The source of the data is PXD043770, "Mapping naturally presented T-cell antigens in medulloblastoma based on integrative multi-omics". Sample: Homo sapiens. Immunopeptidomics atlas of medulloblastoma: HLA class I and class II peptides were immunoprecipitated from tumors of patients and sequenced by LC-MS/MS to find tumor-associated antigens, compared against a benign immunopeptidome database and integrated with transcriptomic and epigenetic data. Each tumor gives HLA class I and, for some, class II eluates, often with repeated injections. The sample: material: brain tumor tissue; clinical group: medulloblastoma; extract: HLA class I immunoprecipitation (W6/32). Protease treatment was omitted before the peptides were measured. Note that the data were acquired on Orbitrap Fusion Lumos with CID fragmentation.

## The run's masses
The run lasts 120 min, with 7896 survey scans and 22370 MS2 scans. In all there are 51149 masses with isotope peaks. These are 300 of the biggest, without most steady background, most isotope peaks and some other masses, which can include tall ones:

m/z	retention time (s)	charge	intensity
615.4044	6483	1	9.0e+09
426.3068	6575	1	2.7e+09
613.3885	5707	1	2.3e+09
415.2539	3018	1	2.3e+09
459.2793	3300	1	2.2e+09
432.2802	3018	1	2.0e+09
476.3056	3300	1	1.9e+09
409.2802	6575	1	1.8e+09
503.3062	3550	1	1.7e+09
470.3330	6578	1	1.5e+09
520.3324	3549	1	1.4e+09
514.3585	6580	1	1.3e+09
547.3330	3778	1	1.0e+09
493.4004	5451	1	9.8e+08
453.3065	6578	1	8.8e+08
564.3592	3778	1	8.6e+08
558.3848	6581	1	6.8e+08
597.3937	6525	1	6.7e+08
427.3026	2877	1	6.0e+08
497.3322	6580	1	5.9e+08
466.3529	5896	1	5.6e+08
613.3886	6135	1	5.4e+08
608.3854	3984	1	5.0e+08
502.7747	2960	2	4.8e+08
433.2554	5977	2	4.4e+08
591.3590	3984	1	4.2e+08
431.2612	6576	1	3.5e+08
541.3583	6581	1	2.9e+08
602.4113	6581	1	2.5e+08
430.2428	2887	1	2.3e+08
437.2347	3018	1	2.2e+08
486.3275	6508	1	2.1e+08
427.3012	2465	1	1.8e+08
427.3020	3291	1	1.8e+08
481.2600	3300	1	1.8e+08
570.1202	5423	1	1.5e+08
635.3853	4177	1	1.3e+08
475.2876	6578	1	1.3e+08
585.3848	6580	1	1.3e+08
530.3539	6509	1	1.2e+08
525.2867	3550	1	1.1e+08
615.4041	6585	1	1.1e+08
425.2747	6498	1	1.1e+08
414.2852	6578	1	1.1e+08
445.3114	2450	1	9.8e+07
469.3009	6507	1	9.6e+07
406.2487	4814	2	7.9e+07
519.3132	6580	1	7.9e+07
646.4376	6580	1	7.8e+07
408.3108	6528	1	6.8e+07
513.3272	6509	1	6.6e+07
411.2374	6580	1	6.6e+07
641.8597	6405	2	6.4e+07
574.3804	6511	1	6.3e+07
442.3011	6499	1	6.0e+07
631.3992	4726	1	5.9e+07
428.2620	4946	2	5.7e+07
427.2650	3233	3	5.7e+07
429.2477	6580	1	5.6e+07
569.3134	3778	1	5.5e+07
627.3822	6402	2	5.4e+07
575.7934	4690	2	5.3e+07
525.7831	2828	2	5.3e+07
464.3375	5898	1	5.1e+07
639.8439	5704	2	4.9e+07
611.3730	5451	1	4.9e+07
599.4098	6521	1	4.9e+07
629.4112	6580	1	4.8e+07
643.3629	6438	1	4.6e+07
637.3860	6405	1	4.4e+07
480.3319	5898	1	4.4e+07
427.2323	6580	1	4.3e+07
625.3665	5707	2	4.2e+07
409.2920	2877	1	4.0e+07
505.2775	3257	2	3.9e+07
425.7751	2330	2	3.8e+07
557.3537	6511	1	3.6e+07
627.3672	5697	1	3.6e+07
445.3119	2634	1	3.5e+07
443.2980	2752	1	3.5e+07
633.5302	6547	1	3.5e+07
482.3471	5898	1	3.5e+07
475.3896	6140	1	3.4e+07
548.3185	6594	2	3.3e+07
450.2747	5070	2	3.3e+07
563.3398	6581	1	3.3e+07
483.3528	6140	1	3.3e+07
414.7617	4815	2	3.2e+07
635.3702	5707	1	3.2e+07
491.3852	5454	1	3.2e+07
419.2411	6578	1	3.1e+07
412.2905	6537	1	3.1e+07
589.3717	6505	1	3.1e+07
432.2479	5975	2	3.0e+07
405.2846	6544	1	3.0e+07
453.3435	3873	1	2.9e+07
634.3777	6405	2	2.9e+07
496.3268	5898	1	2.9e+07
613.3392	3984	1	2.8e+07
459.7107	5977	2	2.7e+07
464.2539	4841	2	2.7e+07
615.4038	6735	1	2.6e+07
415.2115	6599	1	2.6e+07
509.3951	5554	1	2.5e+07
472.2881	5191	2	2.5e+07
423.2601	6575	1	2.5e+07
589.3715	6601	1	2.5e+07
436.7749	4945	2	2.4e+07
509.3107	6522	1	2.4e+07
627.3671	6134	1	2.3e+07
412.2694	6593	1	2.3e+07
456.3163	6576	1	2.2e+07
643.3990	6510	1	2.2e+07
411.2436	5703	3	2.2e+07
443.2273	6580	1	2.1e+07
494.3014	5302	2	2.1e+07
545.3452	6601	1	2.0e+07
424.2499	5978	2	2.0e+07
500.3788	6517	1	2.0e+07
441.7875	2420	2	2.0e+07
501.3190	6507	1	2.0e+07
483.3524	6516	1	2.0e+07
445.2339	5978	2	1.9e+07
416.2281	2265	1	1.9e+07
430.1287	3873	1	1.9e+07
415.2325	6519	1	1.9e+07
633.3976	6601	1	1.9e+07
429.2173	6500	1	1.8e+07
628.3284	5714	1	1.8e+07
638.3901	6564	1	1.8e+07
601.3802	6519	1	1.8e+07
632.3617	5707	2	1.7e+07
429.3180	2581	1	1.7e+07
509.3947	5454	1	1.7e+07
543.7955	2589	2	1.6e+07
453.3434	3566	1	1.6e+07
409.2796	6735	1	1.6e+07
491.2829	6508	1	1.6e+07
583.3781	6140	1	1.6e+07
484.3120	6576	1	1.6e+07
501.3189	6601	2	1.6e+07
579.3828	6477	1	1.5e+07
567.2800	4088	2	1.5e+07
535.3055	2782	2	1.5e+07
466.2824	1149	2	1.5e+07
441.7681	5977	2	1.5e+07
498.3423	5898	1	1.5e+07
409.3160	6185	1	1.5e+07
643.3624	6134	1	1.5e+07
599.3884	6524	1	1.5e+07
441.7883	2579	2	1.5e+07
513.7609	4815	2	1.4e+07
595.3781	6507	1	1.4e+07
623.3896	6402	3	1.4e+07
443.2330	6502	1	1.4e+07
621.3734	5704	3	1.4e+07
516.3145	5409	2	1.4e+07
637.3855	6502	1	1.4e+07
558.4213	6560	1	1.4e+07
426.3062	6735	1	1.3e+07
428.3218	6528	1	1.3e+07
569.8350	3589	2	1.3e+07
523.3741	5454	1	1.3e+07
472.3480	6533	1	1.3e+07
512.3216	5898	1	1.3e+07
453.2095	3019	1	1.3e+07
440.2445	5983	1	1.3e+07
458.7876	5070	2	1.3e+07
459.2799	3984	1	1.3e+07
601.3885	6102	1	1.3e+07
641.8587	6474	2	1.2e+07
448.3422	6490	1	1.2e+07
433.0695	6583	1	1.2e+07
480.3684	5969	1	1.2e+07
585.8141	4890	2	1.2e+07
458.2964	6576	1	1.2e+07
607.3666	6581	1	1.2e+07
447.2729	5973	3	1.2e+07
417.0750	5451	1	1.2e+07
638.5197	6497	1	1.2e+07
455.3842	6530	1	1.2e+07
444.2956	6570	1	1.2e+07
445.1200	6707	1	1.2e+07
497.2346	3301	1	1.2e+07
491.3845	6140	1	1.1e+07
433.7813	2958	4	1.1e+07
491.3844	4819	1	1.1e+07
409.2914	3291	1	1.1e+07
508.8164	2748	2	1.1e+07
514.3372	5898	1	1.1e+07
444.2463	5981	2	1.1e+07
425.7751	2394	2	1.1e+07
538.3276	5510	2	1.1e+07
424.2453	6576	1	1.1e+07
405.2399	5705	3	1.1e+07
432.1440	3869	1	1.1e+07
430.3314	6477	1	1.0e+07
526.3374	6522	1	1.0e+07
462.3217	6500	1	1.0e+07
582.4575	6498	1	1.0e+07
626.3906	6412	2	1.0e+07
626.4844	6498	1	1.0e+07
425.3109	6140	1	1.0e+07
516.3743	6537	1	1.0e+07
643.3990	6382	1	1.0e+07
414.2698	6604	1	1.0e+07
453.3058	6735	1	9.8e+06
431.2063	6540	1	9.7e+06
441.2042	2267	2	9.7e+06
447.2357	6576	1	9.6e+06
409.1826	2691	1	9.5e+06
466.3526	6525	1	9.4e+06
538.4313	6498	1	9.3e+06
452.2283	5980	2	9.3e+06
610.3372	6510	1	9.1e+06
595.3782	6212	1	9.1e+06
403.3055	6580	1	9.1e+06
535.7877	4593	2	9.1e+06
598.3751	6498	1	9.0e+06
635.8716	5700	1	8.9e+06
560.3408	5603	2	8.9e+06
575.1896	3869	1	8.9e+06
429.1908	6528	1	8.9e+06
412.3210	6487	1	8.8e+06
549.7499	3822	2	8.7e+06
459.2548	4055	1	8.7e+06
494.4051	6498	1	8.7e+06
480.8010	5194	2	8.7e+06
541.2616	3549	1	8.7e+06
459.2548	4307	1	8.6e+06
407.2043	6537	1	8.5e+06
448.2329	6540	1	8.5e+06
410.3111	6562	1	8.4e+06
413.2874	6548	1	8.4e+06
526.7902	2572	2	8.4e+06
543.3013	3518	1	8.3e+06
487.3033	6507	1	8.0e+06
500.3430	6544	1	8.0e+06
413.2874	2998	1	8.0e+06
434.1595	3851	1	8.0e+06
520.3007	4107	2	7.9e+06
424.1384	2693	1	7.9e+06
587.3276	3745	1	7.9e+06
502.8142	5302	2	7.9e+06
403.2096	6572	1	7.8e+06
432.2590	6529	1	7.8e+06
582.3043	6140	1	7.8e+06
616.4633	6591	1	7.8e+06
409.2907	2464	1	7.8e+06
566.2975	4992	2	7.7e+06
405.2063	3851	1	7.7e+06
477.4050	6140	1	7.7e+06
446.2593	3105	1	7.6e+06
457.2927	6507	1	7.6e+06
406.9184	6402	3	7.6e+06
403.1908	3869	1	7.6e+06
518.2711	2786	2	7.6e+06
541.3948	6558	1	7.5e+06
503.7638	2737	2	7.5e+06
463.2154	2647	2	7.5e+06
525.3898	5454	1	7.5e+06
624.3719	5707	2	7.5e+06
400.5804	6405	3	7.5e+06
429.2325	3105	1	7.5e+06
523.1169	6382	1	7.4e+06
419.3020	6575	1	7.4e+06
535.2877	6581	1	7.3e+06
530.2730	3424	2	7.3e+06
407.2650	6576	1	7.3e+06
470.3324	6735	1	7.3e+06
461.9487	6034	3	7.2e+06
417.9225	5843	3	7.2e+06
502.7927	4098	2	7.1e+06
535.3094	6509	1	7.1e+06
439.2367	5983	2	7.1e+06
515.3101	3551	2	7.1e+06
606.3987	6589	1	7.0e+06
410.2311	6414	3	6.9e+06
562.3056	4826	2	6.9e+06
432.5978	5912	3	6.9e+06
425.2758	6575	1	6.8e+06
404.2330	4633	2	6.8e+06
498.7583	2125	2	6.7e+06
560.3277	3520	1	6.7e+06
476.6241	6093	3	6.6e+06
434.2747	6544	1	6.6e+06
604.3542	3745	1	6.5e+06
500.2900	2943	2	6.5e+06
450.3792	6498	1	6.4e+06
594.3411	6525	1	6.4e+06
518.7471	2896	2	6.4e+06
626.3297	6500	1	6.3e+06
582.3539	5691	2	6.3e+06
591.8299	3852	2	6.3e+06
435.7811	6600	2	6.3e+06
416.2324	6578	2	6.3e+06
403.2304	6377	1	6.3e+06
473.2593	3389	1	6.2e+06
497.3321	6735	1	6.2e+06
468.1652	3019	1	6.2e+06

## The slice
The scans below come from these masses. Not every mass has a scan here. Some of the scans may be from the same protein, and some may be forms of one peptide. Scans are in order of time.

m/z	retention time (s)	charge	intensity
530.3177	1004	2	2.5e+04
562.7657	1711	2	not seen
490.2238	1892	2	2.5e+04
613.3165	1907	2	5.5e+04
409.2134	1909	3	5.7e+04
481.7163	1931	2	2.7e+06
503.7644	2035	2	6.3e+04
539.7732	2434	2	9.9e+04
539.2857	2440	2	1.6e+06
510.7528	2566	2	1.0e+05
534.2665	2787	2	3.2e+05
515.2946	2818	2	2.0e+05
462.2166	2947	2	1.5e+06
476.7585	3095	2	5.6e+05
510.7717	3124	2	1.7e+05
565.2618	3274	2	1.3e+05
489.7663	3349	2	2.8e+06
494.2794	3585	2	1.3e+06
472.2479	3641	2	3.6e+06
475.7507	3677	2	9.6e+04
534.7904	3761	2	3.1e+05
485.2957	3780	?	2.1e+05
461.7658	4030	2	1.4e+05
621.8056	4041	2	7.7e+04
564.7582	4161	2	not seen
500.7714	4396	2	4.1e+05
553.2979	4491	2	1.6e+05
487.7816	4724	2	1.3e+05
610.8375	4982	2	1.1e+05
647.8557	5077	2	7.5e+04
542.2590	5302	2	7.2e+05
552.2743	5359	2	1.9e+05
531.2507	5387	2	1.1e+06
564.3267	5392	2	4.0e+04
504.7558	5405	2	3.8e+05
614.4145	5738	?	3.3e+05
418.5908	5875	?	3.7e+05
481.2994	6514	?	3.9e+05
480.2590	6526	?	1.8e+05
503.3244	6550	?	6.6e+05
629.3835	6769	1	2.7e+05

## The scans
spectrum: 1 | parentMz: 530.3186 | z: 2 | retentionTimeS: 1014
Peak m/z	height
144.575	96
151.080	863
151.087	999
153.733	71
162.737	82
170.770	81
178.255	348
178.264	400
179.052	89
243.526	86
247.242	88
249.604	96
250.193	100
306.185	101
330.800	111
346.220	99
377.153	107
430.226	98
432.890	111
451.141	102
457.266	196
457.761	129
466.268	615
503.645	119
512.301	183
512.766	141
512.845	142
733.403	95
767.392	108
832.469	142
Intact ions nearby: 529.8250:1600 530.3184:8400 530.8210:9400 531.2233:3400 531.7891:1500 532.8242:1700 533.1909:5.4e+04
Plausible peptides: {"KVHTKKTAF": "probable, 90%"}
Protein: Zinc finger protein 217 (ZNF217, O75362)
Interpreted peaks: 832.47 y(7)+, 466.27 b(4)+, 457.27 y(8)-H2O++, 457.76 y(8)-NH3++

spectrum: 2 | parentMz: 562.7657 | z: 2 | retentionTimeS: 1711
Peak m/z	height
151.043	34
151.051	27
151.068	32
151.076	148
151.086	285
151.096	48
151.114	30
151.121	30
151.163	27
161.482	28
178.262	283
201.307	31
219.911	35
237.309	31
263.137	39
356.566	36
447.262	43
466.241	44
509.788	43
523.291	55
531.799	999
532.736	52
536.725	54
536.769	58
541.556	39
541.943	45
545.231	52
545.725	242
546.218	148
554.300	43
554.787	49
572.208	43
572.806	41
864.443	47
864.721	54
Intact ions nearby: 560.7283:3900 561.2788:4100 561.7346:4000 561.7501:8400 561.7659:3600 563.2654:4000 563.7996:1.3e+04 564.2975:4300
Plausible peptides: unassigned

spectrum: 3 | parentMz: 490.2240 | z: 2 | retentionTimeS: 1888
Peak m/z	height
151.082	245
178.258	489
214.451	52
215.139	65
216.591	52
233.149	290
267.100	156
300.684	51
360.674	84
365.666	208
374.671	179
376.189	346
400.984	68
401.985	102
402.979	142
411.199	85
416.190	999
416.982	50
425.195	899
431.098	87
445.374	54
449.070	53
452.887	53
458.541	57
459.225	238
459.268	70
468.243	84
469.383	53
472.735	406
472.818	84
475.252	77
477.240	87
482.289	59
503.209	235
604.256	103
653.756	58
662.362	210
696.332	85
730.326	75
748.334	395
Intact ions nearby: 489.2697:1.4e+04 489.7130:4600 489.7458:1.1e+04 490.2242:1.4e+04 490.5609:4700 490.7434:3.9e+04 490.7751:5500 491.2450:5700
Plausible peptides: {"SAQESTPIM[Oxidation]": "outside chance, 35%"}
Protein: BAR/IMD domain-containing adapter protein 2 (BAIAP2, Q9UQB8), if the peptide is right
Interpreted peaks: 376.19 y(3)+, 477.24 y(4)+, 503.21 b(5)+, 604.26 b(6)+, 215.14 y(2)-CH4SO+, 459.23 y(4)-H2O+

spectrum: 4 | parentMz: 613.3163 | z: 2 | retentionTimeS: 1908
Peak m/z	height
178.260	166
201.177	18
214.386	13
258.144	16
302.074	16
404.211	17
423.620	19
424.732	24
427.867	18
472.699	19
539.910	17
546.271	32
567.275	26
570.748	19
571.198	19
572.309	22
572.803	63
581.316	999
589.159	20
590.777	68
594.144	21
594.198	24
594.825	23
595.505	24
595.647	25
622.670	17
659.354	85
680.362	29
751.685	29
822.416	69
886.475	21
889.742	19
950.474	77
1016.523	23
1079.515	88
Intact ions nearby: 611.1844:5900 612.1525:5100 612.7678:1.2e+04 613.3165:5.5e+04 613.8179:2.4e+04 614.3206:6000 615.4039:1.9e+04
Plausible peptides: {"RLM[Oxidation]EIYQEK": "secure, 99%"}
Protein: Stalled ribosome sensor GCN1 (GCN1, Q92616)
Interpreted peaks: 404.21 y(3)+, 567.28 y(4)+, 680.36 y(5)+, 546.27 b(4)+, 659.35 b(5)+, 822.42 b(6)+, 950.47 b(7)+, 1079.52 b(8)+, 258.14 y(2)-H2O+, 886.48 b(7)-CH4SO+, 581.32 precursor-CH4SO++

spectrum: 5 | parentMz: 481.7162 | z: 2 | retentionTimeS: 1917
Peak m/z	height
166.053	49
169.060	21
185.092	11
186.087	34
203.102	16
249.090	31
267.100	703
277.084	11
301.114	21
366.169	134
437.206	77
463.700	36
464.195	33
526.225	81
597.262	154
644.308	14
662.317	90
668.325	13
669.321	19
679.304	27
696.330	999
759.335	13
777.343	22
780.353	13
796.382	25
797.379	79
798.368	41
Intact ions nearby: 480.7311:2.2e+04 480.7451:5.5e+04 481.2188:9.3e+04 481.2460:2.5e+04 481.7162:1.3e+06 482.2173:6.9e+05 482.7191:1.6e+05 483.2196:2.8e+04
Plausible peptides: {"NADPQAVTM[Oxidation]": "secure, 99%"}
Protein: Melanoma-associated antigen D2 (MAGED2, Q9UNF1)
Interpreted peaks: 166.05 y(1)+, 267.10 y(2)+, 366.17 y(3)+, 437.21 y(4)+, 662.32 y(6)+, 777.34 y(7)+, 186.09 b(2)+, 301.11 b(3)+, 526.23 b(5)+, 597.26 b(6)+, 696.33 b(7)+, 797.38 b(8)+, 203.10 y(2)-CH4SO+, 249.09 y(2)-H2O+, 644.31 y(6)-H2O+, 759.34 y(7)-H2O+, 169.06 b(2)-NH3+, 679.30 b(7)-NH3+, 780.35 b(8)-NH3+

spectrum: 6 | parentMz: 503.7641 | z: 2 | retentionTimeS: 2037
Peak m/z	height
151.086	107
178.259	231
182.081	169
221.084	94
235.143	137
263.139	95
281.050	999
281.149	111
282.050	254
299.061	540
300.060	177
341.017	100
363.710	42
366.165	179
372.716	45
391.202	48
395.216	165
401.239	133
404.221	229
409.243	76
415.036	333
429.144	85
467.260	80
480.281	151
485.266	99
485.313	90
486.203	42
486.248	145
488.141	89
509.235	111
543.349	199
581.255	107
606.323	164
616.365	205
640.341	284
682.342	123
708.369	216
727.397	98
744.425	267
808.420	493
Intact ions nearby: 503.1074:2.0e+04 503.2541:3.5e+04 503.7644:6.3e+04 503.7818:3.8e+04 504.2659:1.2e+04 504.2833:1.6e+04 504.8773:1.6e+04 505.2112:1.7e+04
Plausible peptides: {"QPVSDAKVY": "secure, 99%"}
Protein: Threonylcarbamoyladenosine tRNA methylthiotransferase (CDKAL1, Q5VV42)
Interpreted peaks: 182.08 y(1)+, 281.15 y(2)+, 409.24 y(3)+, 480.28 y(4)+, 682.34 y(6)+, 509.24 b(5)-H2O+, 581.26 b(6)-NH3+, 708.37 b(7)-H2O+, 808.42 b(8)-NH3+, 404.22 b(8)-H2O++
Likely also present: VYQSKPATL, 2+, precursor 503.78. Ions: 263.14 b(2)+, 401.24 y(4)+, 606.32 b(5)+, 616.37 y(6)+, 744.43 y(7)+

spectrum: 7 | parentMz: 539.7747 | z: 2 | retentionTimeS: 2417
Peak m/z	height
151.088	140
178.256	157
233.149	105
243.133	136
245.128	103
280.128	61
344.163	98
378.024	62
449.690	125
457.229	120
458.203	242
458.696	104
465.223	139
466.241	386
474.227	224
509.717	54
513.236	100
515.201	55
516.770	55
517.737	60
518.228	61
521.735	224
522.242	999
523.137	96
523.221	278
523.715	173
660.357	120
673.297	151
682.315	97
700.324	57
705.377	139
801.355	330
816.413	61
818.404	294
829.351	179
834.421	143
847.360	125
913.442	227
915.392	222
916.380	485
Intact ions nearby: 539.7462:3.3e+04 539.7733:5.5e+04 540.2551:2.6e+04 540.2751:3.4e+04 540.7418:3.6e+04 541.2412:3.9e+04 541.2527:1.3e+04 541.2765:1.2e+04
Plausible peptides: {"FPESQTKEL": "secure, 99%"}
Protein: Pre-mRNA-splicing factor CWC22 homolog (CWC22, Q9HCG8)
Interpreted peaks: 705.38 y(6)+, 834.42 y(7)+, 466.24 y(8)++, 245.13 b(2)+, 818.40 b(7)+, 474.23 b(8)++, 243.13 y(2)-H2O+, 816.41 y(7)-H2O+, 465.22 b(8)-H2O++
Likely also present: M[Oxidation]PVNTNQNF, 2+, precursor 540.74. Ions: 280.13 y(2)+, 344.16 b(3)+, 458.20 b(4)+, 673.30 b(6)+, 801.36 b(7)+

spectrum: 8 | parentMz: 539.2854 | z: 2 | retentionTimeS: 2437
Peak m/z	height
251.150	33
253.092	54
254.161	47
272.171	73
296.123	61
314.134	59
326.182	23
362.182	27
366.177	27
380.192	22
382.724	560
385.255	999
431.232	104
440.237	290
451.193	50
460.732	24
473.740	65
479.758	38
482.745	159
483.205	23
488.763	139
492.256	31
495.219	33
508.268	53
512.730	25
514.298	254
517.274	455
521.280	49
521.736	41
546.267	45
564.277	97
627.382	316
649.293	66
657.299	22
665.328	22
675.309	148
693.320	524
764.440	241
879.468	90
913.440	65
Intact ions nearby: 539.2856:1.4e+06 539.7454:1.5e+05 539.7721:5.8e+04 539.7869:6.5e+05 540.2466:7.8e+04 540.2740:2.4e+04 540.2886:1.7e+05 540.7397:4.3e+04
Plausible peptides: {"TPDHLEPRL": "secure, 99%"}
Protein: Collagen alpha-1(VI) chain (COL6A1, P12109)
Interpreted peaks: 385.26 y(3)+, 514.30 y(4)+, 627.38 y(5)+, 764.44 y(6)+, 382.72 y(6)++, 879.47 y(7)+, 440.24 y(7)++, 488.76 y(8)++, 314.13 b(3)+, 451.19 b(4)+, 564.28 b(5)+, 693.32 b(6)+, 473.74 b(8)++, 431.23 y(7)-H2O++, 479.76 y(8)-H2O++, 296.12 b(3)-H2O+, 546.27 b(5)-H2O+, 675.31 b(6)-H2O+, 665.33 a(6)+, 251.15 int(HL), 253.09 int(DH), 254.16 int(PR), 362.18 int(HLE-H2O), 366.18 int(DHL), 380.19 int(HLE), 495.22 int(DHLE)

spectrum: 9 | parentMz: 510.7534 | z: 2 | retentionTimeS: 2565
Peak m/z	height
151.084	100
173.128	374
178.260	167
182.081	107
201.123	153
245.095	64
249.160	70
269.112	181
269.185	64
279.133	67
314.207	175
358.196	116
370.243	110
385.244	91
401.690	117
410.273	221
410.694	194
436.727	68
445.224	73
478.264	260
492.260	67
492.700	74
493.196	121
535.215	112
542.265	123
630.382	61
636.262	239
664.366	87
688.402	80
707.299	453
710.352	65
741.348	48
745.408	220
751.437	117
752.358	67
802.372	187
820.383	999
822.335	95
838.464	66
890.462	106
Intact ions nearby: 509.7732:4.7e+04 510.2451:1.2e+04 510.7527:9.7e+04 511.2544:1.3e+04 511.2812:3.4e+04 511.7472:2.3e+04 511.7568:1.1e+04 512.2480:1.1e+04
Plausible peptides: {"SIIATDHTY": "secure, 99%"}
Protein: Collagen alpha-1(VI) chain (COL6A1, P12109)
Interpreted peaks: 182.08 y(1)+, 535.22 y(4)+, 636.26 y(5)+, 707.30 y(6)+, 820.38 y(7)+, 410.69 y(7)++, 201.12 b(2)+, 314.21 b(3)+, 385.24 b(4)+, 802.37 y(7)-H2O+, 401.69 y(7)-H2O++, 173.13 a(2)+
Likely also present: IYTKGTPEI, 2+, precursor 511.28. Ions: 358.20 y(3)+, 664.37 b(6)+, 745.41 y(7)+, 890.46 b(8)+

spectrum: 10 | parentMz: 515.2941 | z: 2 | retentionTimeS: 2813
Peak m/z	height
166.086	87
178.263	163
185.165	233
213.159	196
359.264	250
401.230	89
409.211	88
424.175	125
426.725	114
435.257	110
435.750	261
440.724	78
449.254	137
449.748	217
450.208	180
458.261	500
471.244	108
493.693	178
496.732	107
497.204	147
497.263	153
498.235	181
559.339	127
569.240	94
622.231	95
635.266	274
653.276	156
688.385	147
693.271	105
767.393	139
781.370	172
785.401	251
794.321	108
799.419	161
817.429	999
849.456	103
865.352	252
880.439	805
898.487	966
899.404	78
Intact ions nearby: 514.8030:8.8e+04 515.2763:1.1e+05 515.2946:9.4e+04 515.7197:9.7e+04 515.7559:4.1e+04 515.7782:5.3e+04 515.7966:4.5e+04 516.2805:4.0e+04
Plausible peptides: {"IVEEGKEIL": "secure, 99%"}
Protein: Destrin (DSTN, P60981)
Interpreted peaks: 559.34 y(5)+, 688.39 y(6)+, 817.43 y(7)+, 213.16 b(2)+, 471.24 b(4)+, 785.40 b(7)+, 898.49 b(8)+, 449.75 b(8)++, 799.42 y(7)-H2O+, 767.39 b(7)-H2O+, 185.17 a(2)+

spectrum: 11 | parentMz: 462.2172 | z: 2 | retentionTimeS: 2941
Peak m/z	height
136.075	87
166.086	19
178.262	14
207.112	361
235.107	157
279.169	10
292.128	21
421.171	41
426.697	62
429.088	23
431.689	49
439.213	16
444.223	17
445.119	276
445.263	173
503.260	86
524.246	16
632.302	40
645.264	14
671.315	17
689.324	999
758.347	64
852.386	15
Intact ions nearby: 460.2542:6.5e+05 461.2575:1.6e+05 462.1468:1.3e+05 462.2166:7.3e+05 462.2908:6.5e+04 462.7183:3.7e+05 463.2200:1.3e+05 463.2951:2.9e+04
Plausible peptides: {"AYGESHLF": "secure, 99%"}
Protein: Collagen alpha-1(VI) chain (COL6A1, P12109)
Interpreted peaks: 166.09 y(1)+, 279.17 y(2)+, 503.26 y(4)+, 632.30 y(5)+, 689.32 y(6)+, 852.39 y(7)+, 426.70 y(7)++, 235.11 b(2)+, 292.13 b(3)+, 421.17 b(4)+, 645.26 b(6)+, 758.35 b(7)+, 671.32 y(6)-H2O+, 207.11 a(2)+, 136.08 Y immonium

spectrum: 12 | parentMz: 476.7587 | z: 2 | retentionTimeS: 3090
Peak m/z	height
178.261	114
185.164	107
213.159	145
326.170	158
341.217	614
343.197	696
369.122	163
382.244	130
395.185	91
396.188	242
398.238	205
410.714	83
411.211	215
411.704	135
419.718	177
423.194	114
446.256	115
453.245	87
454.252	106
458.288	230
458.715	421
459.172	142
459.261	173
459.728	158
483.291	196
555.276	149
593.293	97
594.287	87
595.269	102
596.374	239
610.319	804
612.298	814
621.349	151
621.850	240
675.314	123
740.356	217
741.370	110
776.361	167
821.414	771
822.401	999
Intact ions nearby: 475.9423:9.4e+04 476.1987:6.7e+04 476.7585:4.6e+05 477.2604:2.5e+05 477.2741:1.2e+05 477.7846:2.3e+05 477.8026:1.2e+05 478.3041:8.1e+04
Plausible peptides: {"IVQGPDPNL": "secure, 99%"}
Protein: OCIA domain-containing protein 1 (OCIAD1, Q9NX40)
Interpreted peaks: 343.20 y(3)+, 555.28 y(5)+, 612.30 y(6)+, 740.36 y(7)+, 213.16 b(2)+, 341.22 b(3)+, 398.24 b(4)+, 610.32 b(6)+, 821.41 b(8)+, 326.17 y(3)-NH3+, 594.29 y(6)-H2O+, 595.27 y(6)-NH3+, 822.40 y(8)-NH3+, 593.29 b(6)-NH3+, 185.16 a(2)+

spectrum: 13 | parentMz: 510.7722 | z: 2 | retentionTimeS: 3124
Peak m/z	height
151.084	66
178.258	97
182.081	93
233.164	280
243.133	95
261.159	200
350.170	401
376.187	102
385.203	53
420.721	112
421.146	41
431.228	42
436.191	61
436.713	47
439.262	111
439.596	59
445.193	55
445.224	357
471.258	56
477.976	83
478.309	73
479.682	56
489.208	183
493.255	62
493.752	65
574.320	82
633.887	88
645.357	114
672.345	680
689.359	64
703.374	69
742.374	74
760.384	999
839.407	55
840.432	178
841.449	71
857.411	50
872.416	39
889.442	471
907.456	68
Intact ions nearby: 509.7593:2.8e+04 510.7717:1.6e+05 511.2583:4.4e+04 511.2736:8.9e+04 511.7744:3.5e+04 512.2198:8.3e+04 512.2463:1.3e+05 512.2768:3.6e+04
Plausible peptides: {"LFDANKAEL": "secure, 99%"}
Protein: Spectrin beta chain, non-erythrocytic 1 (SPTBN1, Q01082)
Interpreted peaks: 574.32 y(5)+, 645.36 y(6)+, 907.46 y(8)+, 261.16 b(2)+, 376.19 b(3)+, 689.36 b(6)+, 889.44 b(8)+, 445.22 b(8)++, 243.13 y(2)-H2O+, 872.42 b(8)-NH3+, 436.71 b(8)-NH3++, 233.16 a(2)+

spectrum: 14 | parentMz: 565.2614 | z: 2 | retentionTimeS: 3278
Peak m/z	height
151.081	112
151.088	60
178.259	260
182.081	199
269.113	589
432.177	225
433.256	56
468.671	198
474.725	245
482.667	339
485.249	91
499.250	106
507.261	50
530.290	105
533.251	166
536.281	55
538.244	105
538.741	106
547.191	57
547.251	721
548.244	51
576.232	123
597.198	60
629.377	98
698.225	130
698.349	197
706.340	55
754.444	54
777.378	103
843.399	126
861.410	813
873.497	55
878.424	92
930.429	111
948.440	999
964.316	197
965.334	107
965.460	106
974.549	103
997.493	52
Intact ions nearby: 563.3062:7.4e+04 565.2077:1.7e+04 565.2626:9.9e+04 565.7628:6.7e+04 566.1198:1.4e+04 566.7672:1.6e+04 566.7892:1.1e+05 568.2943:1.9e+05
Plausible peptides: {"QPAGSLGSYSY": "probable, 90%"}
Protein: Prostaglandin-H2 D-isomerase (PTGDS, P41222)
Interpreted peaks: 182.08 y(1)+, 269.11 y(2)+, 432.18 y(3)+, 576.23 y(5)+, 698.35 b(8)+, 861.41 b(9)+, 948.44 b(10)+, 536.28 b(6)-H2O+, 843.40 b(9)-H2O+, 930.43 b(10)-H2O+

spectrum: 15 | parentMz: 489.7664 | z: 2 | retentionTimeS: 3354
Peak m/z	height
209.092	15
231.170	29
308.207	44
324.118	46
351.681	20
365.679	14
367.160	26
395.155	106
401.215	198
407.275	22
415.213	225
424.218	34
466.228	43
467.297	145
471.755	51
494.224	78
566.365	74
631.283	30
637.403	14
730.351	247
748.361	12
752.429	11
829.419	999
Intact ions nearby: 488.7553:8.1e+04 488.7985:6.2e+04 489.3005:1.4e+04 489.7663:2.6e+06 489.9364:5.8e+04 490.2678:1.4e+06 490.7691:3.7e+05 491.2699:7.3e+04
Plausible peptides: {"EPDAVHVVL": "secure, 99%"}
Protein: Glutamine amidotransferase-like class 1 domain-containing protein 1 (GATD1, Q8NB37)
Interpreted peaks: 231.17 y(2)+, 467.30 y(4)+, 566.37 y(5)+, 637.40 y(6)+, 752.43 y(7)+, 748.36 b(7)+, 424.22 b(8)++, 209.09 b(2)-H2O+, 324.12 b(3)-H2O+, 395.16 b(4)-H2O+, 494.22 b(5)-H2O+, 631.28 b(6)-H2O+, 730.35 b(7)-H2O+, 365.68 b(7)-H2O++, 829.42 b(8)-H2O+, 415.21 b(8)-H2O++

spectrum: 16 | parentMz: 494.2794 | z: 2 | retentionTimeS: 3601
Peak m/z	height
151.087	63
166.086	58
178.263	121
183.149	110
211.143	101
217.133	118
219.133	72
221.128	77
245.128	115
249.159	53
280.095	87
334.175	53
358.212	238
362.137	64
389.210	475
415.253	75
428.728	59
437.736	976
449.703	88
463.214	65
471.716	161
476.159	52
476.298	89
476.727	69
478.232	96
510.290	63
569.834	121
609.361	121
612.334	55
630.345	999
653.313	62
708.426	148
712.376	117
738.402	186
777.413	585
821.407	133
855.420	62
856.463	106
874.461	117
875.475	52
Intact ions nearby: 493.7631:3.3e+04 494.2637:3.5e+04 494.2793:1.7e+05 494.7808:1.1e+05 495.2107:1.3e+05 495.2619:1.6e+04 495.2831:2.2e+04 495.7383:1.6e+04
Plausible peptides: {"LPFPKDASL": "secure, 99%"}
Protein: Bombesin receptor-activated protein C6orf89 (C6orf89, Q6UWU4)
Interpreted peaks: 219.13 y(2)+, 630.35 y(6)+, 777.41 y(7)+, 389.21 y(7)++, 874.46 y(8)+, 437.74 y(8)++, 211.14 b(2)+, 358.21 b(3)+, 428.73 b(8)++, 612.33 y(6)-H2O+, 183.15 a(2)+, 217.13 int(PF-CO), 245.13 int(PF)

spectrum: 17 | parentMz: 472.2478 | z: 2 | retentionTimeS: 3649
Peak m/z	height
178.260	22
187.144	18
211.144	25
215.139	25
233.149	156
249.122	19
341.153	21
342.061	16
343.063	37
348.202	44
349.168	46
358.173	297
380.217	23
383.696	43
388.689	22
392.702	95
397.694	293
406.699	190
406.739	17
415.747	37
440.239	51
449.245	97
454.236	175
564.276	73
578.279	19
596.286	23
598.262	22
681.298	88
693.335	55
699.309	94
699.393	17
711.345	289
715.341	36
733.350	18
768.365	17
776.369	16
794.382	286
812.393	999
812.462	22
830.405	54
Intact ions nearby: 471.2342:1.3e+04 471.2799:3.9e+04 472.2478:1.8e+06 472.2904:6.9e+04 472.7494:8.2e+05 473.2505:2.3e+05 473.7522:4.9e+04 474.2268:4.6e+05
Plausible peptides: {"LPHTDFTL": "secure, 99%"}
Protein: Eukaryotic translation initiation factor 3 subunit K (EIF3K, Q9UBQ5)
Interpreted peaks: 233.15 y(2)+, 380.22 y(3)+, 596.29 y(5)+, 733.35 y(6)+, 830.41 y(7)+, 211.14 b(2)+, 348.20 b(3)+, 449.25 b(4)+, 564.28 b(5)+, 711.35 b(6)+, 812.39 b(7)+, 406.70 b(7)++, 215.14 y(2)-H2O+, 578.28 y(5)-H2O+, 715.34 y(6)-H2O+, 358.17 y(6)-H2O++, 693.34 b(6)-H2O+, 794.38 b(7)-H2O+, 397.69 b(7)-H2O++, 249.12 int(FT), 598.26 int(PHTDF), 699.31 int(PHTDFT)

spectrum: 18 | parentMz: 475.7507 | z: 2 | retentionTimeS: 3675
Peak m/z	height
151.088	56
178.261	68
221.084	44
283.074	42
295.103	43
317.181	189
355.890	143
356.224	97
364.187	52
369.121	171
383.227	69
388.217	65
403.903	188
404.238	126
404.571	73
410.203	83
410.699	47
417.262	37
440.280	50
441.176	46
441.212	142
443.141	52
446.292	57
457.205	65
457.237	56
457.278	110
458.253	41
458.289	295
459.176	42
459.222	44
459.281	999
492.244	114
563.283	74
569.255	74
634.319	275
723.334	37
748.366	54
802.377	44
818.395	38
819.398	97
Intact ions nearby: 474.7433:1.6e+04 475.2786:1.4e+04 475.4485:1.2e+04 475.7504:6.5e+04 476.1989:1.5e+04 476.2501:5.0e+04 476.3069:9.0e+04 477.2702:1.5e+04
Plausible peptides: {"SYLQAANAL": "secure, 99%"}
Protein: Collagen alpha-3(VI) chain (COL6A3, P12111)
Interpreted peaks: 317.18 y(3)+, 388.22 y(4)+, 364.19 b(3)+, 492.24 b(4)+, 563.28 b(5)+, 634.32 b(6)+, 748.37 b(7)+, 819.40 b(8)+, 802.38 b(8)-NH3+

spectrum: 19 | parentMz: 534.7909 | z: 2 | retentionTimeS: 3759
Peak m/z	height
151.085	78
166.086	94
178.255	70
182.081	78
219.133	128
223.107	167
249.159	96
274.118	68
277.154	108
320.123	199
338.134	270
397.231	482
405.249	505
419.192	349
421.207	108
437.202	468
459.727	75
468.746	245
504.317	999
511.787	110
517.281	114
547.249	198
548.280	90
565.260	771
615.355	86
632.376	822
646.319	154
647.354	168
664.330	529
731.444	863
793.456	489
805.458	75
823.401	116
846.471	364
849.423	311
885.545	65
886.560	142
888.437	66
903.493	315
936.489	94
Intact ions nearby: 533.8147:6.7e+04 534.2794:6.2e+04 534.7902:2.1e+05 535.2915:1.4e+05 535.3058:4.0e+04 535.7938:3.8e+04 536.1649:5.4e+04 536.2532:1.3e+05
Plausible peptides: {"YIKVGSASPF": "probable, 95%"}
Protein: Alpha-sarcoglycan (SGCA, Q16586)
Interpreted peaks: 166.09 y(1)+, 421.21 y(4)+, 565.26 y(6)+, 664.33 y(7)+, 277.15 b(2)+, 405.25 b(3)+, 504.32 b(4)+, 903.49 b(9)+, 547.25 y(6)-H2O+, 646.32 y(7)-H2O+, 249.16 a(2)+

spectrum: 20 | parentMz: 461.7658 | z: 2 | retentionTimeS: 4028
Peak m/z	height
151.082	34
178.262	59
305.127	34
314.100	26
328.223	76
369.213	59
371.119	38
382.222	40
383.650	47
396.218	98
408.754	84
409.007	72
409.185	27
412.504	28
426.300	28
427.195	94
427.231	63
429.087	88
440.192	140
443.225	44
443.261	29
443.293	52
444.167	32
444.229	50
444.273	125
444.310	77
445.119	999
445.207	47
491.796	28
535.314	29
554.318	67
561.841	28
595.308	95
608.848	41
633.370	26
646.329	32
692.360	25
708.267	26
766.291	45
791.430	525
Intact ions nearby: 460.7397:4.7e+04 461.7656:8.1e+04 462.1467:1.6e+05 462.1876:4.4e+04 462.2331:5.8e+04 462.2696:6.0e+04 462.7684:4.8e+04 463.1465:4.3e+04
Plausible peptides: {"SPLAPEPVL": "secure, 98%"}
Protein: Bombesin receptor-activated protein C6orf89 (C6orf89, Q6UWU4)
Interpreted peaks: 328.22 y(3)+, 554.32 y(5)+, 369.21 b(4)+, 595.31 b(6)+, 692.36 b(7)+, 791.43 b(8)+

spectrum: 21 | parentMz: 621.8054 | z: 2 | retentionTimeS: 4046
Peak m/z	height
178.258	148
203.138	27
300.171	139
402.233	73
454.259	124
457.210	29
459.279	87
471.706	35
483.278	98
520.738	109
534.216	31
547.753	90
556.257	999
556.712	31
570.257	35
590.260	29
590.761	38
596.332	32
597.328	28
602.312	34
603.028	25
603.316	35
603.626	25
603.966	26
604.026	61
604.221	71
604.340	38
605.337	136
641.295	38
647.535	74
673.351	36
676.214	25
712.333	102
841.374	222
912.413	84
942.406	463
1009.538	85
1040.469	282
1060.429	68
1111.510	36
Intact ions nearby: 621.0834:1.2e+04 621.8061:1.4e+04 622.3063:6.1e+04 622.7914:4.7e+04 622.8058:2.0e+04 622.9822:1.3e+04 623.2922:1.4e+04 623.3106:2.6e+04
Plausible peptides: {"M[Oxidation]PPDIAAEAQAL": "secure, 99%"}
Protein: E3 ubiquitin-protein ligase HUWE1 (HUWE1, Q7Z6Z7)
Interpreted peaks: 203.14 y(2)+, 402.23 y(4)+, 602.31 y(6)+, 673.35 y(7)+, 570.26 b(5)+, 641.30 b(6)+, 712.33 b(7)+, 841.37 b(8)+, 912.41 b(9)+, 1040.47 b(10)+, 1111.51 b(11)+

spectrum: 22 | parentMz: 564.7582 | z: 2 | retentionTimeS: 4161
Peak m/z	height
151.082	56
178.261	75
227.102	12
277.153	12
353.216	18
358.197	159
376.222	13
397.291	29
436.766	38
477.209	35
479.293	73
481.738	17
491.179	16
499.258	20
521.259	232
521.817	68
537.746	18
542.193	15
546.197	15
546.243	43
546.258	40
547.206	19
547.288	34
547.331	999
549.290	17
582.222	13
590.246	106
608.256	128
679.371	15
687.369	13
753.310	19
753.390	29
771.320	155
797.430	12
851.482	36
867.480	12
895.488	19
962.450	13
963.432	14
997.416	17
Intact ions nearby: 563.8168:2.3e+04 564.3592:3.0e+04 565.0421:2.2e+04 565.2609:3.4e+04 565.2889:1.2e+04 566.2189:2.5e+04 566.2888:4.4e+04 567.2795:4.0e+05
Plausible peptides: {"EYTDVYPEI": "probable, 90%"}
Protein: Melanoma-associated antigen D2 (MAGED2, Q9UNF1) (or a close relative)
Interpreted peaks: 358.20 y(3)+, 521.26 y(4)+, 608.26 b(5)+, 771.32 b(6)+, 997.42 b(8)+, 491.18 b(4)-H2O+, 590.25 b(5)-H2O+, 753.31 b(6)-H2O+

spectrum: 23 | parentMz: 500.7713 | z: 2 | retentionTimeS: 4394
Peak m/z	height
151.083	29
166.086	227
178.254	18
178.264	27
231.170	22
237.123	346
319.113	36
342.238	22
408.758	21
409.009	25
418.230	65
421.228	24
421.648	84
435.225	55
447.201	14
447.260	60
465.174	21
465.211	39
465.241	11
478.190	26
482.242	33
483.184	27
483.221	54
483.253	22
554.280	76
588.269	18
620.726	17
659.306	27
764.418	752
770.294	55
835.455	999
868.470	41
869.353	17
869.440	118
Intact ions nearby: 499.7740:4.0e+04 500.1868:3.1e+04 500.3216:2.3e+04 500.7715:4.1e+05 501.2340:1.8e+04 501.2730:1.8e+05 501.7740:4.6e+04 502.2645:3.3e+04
Plausible peptides: {"VPVEEPIAF": "probable, 90%"}
Protein: Death-associated protein kinase 1 (DAPK1, P53355)
Interpreted peaks: 166.09 y(1)+, 237.12 y(2)+, 447.26 y(4)+, 554.28 b(5)+, 764.42 b(7)+, 835.46 b(8)+
Likely also present: TPEIM[Oxidation]APIL, 2+, precursor 500.77. Ions: 342.24 y(3)+, 588.27 b(5)+, 659.31 b(6)+, 869.44 b(8)+

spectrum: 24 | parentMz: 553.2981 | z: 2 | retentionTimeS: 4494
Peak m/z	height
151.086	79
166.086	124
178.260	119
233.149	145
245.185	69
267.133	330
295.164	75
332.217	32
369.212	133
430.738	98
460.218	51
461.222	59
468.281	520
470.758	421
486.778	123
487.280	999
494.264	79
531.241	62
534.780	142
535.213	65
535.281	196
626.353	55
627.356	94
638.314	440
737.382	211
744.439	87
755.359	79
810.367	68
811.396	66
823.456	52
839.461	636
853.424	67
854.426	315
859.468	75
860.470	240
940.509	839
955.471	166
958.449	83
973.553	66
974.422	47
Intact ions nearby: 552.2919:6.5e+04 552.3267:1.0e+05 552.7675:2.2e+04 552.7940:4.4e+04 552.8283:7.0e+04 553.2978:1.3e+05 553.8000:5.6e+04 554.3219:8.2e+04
Plausible peptides: {"SPALVGSNITF": "secure, 99%"}
Protein: Transmembrane glycoprotein NMB (GPNMB, Q14956)
Interpreted peaks: 166.09 y(1)+, 267.13 y(2)+, 494.26 y(4)+, 638.31 y(6)+, 737.38 y(7)+, 369.21 b(4)+, 468.28 b(5)+, 839.46 b(9)+, 940.51 b(10)+

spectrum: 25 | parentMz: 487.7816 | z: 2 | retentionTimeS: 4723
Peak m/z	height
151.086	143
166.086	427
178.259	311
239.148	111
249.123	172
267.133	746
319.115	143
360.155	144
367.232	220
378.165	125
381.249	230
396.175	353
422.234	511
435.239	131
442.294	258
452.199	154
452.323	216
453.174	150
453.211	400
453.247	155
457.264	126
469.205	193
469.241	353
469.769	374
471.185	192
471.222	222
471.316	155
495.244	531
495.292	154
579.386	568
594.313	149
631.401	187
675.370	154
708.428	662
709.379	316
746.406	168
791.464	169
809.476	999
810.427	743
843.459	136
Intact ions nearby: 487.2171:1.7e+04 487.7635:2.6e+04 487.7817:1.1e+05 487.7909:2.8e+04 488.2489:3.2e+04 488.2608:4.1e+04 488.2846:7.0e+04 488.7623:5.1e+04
Plausible peptides: {"LPAVVVETF": "secure, 99%"}
Protein: Myc box-dependent-interacting protein 1 (BIN1, O00499)
Interpreted peaks: 166.09 y(1)+, 267.13 y(2)+, 396.18 y(3)+, 495.24 y(4)+, 594.31 y(5)+, 381.25 b(4)+, 579.39 b(6)+, 708.43 b(7)+, 809.48 b(8)+, 249.12 y(2)-H2O+, 378.17 y(3)-H2O+, 675.37 y(6)-H2O+, 746.41 y(7)-H2O+, 843.46 y(8)-H2O+, 791.46 b(8)-H2O+, 367.23 int(PAVV)

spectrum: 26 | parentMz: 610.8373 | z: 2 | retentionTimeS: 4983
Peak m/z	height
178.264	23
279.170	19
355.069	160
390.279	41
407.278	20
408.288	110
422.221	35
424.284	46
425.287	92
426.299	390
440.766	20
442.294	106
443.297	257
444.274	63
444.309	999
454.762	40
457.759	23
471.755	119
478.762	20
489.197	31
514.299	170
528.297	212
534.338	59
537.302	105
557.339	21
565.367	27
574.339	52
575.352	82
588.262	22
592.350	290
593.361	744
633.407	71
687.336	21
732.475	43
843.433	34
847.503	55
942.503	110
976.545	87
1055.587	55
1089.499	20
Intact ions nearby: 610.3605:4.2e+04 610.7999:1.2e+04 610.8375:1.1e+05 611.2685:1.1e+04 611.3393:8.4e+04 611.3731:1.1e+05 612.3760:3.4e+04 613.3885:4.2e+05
Plausible peptides: {"FPEDVVRVIF": "secure, 99%"}
Protein: FYVE, RhoGEF and PH domain-containing protein 2 (FGD2, Q7Z6J4)
Interpreted peaks: 279.17 y(2)+, 534.34 y(4)+, 633.41 y(5)+, 732.48 y(6)+, 847.50 y(7)+, 976.55 y(8)+, 537.30 y(9)++, 489.20 b(4)+, 588.26 b(5)+, 687.34 b(6)+, 843.43 b(7)+, 422.22 b(7)++, 942.50 b(8)+, 471.76 b(8)++, 1055.59 b(9)+, 528.30 b(9)++

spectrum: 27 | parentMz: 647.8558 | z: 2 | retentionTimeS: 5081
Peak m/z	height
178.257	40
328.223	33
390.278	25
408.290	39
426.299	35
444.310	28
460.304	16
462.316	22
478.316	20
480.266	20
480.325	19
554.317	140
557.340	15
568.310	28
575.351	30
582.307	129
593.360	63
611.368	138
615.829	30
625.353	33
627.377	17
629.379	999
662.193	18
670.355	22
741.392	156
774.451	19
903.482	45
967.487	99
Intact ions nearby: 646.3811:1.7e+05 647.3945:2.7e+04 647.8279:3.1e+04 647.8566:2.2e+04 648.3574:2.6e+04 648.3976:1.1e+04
Compared with scan 20, this peptide measures about 372.18 Da heavier. The peaks in common include scan 20's y(3)+ and y(5)+. Shifted by that mass: scan 20's b(4)+ to 741.39 (b(7)+ here), b(6)+ to 967.49 (b(9)+ here).
Plausible peptides: {"QPFSPLAPEPVL": "probable, 90%"}
Protein: Bombesin receptor-activated protein C6orf89 (C6orf89, Q6UWU4)
Interpreted peaks: 328.22 y(3)+, 554.32 y(5)+, 625.35 y(6)+, 670.36 b(6)+, 741.39 b(7)+, 967.49 b(9)+

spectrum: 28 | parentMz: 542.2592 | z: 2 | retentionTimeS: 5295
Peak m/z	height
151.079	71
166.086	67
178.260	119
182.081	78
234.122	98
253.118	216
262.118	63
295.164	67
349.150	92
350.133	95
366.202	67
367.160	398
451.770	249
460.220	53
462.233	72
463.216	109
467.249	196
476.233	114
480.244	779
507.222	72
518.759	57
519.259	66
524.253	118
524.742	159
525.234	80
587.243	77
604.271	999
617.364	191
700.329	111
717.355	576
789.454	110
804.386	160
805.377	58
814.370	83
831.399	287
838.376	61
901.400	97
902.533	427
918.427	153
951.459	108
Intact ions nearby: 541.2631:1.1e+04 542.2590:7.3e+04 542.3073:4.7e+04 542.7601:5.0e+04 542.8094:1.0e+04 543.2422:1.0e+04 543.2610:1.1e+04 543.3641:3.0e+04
Plausible peptides: {"NFDNILNSF": "secure, 99%"}
Protein: Two pore channel protein 1 (TPCN1, Q9ULQ1)
Interpreted peaks: 166.09 y(1)+, 253.12 y(2)+, 367.16 y(3)+, 480.24 y(4)+, 262.12 b(2)+, 604.27 b(5)+, 717.36 b(6)+, 831.40 b(7)+, 918.43 b(8)+, 350.13 y(3)-NH3+, 462.23 y(4)-H2O+, 463.22 y(4)-NH3+, 804.39 y(7)-H2O+, 805.38 y(7)-NH3+, 951.46 y(8)-H2O+, 587.24 b(5)-NH3+, 700.33 b(6)-NH3+, 814.37 b(7)-NH3+, 901.40 b(8)-NH3+, 234.12 a(2)+, 349.15 a(3)+
Likely also present: QYLLVTALY, 2+, precursor 542.31. Ions: 182.08 y(1)+, 295.16 y(2)+, 366.20 y(3)+, 467.25 y(4)+, 617.36 b(5)+, 789.45 b(7)+, 902.53 b(8)+

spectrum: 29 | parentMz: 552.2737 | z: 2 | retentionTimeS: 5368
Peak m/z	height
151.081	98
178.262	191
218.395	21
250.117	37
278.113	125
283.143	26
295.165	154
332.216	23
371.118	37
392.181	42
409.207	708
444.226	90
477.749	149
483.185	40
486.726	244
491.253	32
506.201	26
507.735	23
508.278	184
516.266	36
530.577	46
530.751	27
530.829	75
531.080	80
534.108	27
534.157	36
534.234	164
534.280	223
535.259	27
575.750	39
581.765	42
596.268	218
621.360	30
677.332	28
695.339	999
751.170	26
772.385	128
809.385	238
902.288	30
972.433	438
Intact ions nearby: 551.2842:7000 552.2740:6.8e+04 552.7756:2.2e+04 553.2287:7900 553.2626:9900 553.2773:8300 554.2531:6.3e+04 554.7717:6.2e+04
Plausible peptides: {"FYGDLVNYL": "secure, 99%"}
Protein: Platelet-derived growth factor receptor alpha (PDGFRA, P16234)
Interpreted peaks: 295.17 y(2)+, 409.21 y(3)+, 508.28 y(4)+, 621.36 y(5)+, 483.19 b(4)+, 596.27 b(5)+, 695.34 b(6)+, 809.39 b(7)+, 972.43 b(8)+, 392.18 y(3)-NH3+, 491.25 y(4)-NH3+, 677.33 b(6)-H2O+, 283.14 a(2)+, 250.12 int(NY-CO), 278.11 int(NY)

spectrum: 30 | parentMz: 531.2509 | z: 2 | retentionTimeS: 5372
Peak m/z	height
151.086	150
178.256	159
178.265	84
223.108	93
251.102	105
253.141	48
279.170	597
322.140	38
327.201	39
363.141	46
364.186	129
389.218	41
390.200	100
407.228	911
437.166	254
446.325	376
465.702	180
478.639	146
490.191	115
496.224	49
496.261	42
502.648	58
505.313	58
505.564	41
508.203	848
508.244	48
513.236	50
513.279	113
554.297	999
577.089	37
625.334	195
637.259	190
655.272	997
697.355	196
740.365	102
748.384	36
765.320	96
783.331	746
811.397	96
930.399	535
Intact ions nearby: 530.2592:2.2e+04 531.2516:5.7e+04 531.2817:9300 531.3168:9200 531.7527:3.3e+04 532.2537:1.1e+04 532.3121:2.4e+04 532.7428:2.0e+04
Plausible peptides: {"SYADAFQFL": "secure, 99%"}
Protein: Retrotransposon Gag-like protein 5 (RTL5, Q5HYW3)
Interpreted peaks: 279.17 y(2)+, 407.23 y(3)+, 554.30 y(4)+, 625.33 y(5)+, 740.37 y(6)+, 811.40 y(7)+, 251.10 b(2)+, 322.14 b(3)+, 437.17 b(4)+, 508.20 b(5)+, 655.27 b(6)+, 783.33 b(7)+, 930.40 b(8)+, 389.22 y(3)-H2O+, 390.20 y(3)-NH3+, 490.19 b(5)-H2O+, 637.26 b(6)-H2O+, 765.32 b(7)-H2O+, 223.11 a(2)+

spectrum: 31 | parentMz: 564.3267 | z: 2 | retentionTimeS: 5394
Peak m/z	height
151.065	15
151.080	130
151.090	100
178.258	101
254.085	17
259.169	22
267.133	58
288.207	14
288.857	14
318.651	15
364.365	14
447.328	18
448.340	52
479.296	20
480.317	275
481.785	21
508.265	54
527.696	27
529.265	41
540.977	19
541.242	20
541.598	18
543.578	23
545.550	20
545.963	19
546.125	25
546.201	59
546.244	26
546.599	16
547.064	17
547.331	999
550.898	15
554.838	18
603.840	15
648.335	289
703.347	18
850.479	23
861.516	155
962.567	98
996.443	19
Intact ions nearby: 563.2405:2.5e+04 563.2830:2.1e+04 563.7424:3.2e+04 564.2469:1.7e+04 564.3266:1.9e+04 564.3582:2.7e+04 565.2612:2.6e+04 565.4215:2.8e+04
Plausible peptides: {"VPLGLPGNITF": "probable, 90%"}
Protein: Transcription factor Sp3 (SP3, Q02447)
Interpreted peaks: 267.13 y(2)+, 648.34 y(6)+, 480.32 b(5)+, 861.52 b(9)+, 962.57 b(10)+

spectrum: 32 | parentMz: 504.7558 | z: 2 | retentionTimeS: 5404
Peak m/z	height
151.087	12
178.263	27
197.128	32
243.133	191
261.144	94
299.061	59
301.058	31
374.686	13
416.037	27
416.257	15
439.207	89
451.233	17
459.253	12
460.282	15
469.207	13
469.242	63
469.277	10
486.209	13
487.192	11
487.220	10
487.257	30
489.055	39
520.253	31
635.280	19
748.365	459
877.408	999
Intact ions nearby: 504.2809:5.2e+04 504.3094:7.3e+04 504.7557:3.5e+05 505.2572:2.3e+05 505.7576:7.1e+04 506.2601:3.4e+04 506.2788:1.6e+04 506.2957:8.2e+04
Plausible peptides: {"FPFQDIEL": "secure, 99%"}
Protein: Exocyst complex component 6B (EXOC6B, Q9Y2D4)
Interpreted peaks: 261.14 y(2)+, 520.25 b(4)+, 635.28 b(5)+, 748.37 b(6)+, 877.41 b(7)+, 243.13 y(2)-H2O+

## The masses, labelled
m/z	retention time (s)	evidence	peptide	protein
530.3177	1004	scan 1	KVHTKKTAF	ZNF217
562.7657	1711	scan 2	no label	-
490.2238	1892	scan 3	SAQESTPIM[Oxidation] (only a guess)	BAIAP2, if the peptide is right
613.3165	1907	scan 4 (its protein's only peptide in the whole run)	RLM[Oxidation]EIYQEK	GCN1 (rests on one peptide)
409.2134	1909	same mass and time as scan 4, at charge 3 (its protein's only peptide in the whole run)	RLM[Oxidation]EIYQEK	GCN1 (rests on one peptide)
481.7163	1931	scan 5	NADPQAVTM[Oxidation]	MAGED2
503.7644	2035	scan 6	QPVSDAKVY	CDKAL1
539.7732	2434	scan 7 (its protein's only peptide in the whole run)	FPESQTKEL	CWC22 (rests on one peptide)
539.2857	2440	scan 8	TPDHLEPRL	COL6A1
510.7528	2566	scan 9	SIIATDHTY	COL6A1
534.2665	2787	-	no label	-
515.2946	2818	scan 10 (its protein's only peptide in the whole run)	IVEEGKEIL	DSTN (rests on one peptide)
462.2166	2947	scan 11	AYGESHLF	COL6A1
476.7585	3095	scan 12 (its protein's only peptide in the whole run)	IVQGPDPNL	OCIAD1 (rests on one peptide)
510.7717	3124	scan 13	LFDANKAEL	SPTBN1
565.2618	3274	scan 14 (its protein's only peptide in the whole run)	QPAGSLGSYSY	PTGDS (rests on one peptide)
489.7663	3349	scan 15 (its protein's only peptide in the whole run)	EPDAVHVVL	GATD1 (rests on one peptide)
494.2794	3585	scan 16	LPFPKDASL	C6orf89
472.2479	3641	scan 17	LPHTDFTL	EIF3K
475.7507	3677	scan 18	SYLQAANAL	COL6A3
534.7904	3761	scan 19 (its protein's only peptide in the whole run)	YIKVGSASPF	SGCA (rests on one peptide)
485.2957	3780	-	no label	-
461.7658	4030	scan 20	SPLAPEPVL	C6orf89
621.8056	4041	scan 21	M[Oxidation]PPDIAAEAQAL	HUWE1
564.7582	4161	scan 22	EYTDVYPEI	MAGED2 (or a close relative)
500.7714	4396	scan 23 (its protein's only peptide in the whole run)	VPVEEPIAF	DAPK1 (rests on one peptide)
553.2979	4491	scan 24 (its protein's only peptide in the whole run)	SPALVGSNITF	GPNMB (rests on one peptide)
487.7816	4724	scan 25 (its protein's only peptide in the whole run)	LPAVVVETF	BIN1 (rests on one peptide)
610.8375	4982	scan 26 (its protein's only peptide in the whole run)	FPEDVVRVIF	FGD2 (rests on one peptide)
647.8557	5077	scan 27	QPFSPLAPEPVL	C6orf89
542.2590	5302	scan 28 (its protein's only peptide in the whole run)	NFDNILNSF	TPCN1 (rests on one peptide)
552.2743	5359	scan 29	FYGDLVNYL	PDGFRA
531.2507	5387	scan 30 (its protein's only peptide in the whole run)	SYADAFQFL	RTL5 (rests on one peptide)
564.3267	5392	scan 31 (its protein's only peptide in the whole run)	VPLGLPGNITF	SP3 (rests on one peptide)
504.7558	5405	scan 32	FPFQDIEL	EXOC6B
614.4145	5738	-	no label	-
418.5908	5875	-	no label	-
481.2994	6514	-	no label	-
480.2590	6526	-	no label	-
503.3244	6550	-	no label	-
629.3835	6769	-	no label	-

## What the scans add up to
- Scans 5 and 22: 2 peptides of Melanoma-associated antigen D2 (MAGED2, Q9UNF1). These scans cover residues 110-118 and 312-320 of its 606 residues. 1 of the peptides could also come from a close relative.
- Scans 8, 9 and 11: 3 peptides of Collagen alpha-1(VI) chain (COL6A1, P12109). These scans cover residues 192-209 and 997-1004 of its 1028 residues.
- Scans 16, 20 and 27: 3 peptides of Bombesin receptor-activated protein C6orf89 (C6orf89, Q6UWU4). These scans cover residues 80-91 and 252-260 of its 347 residues.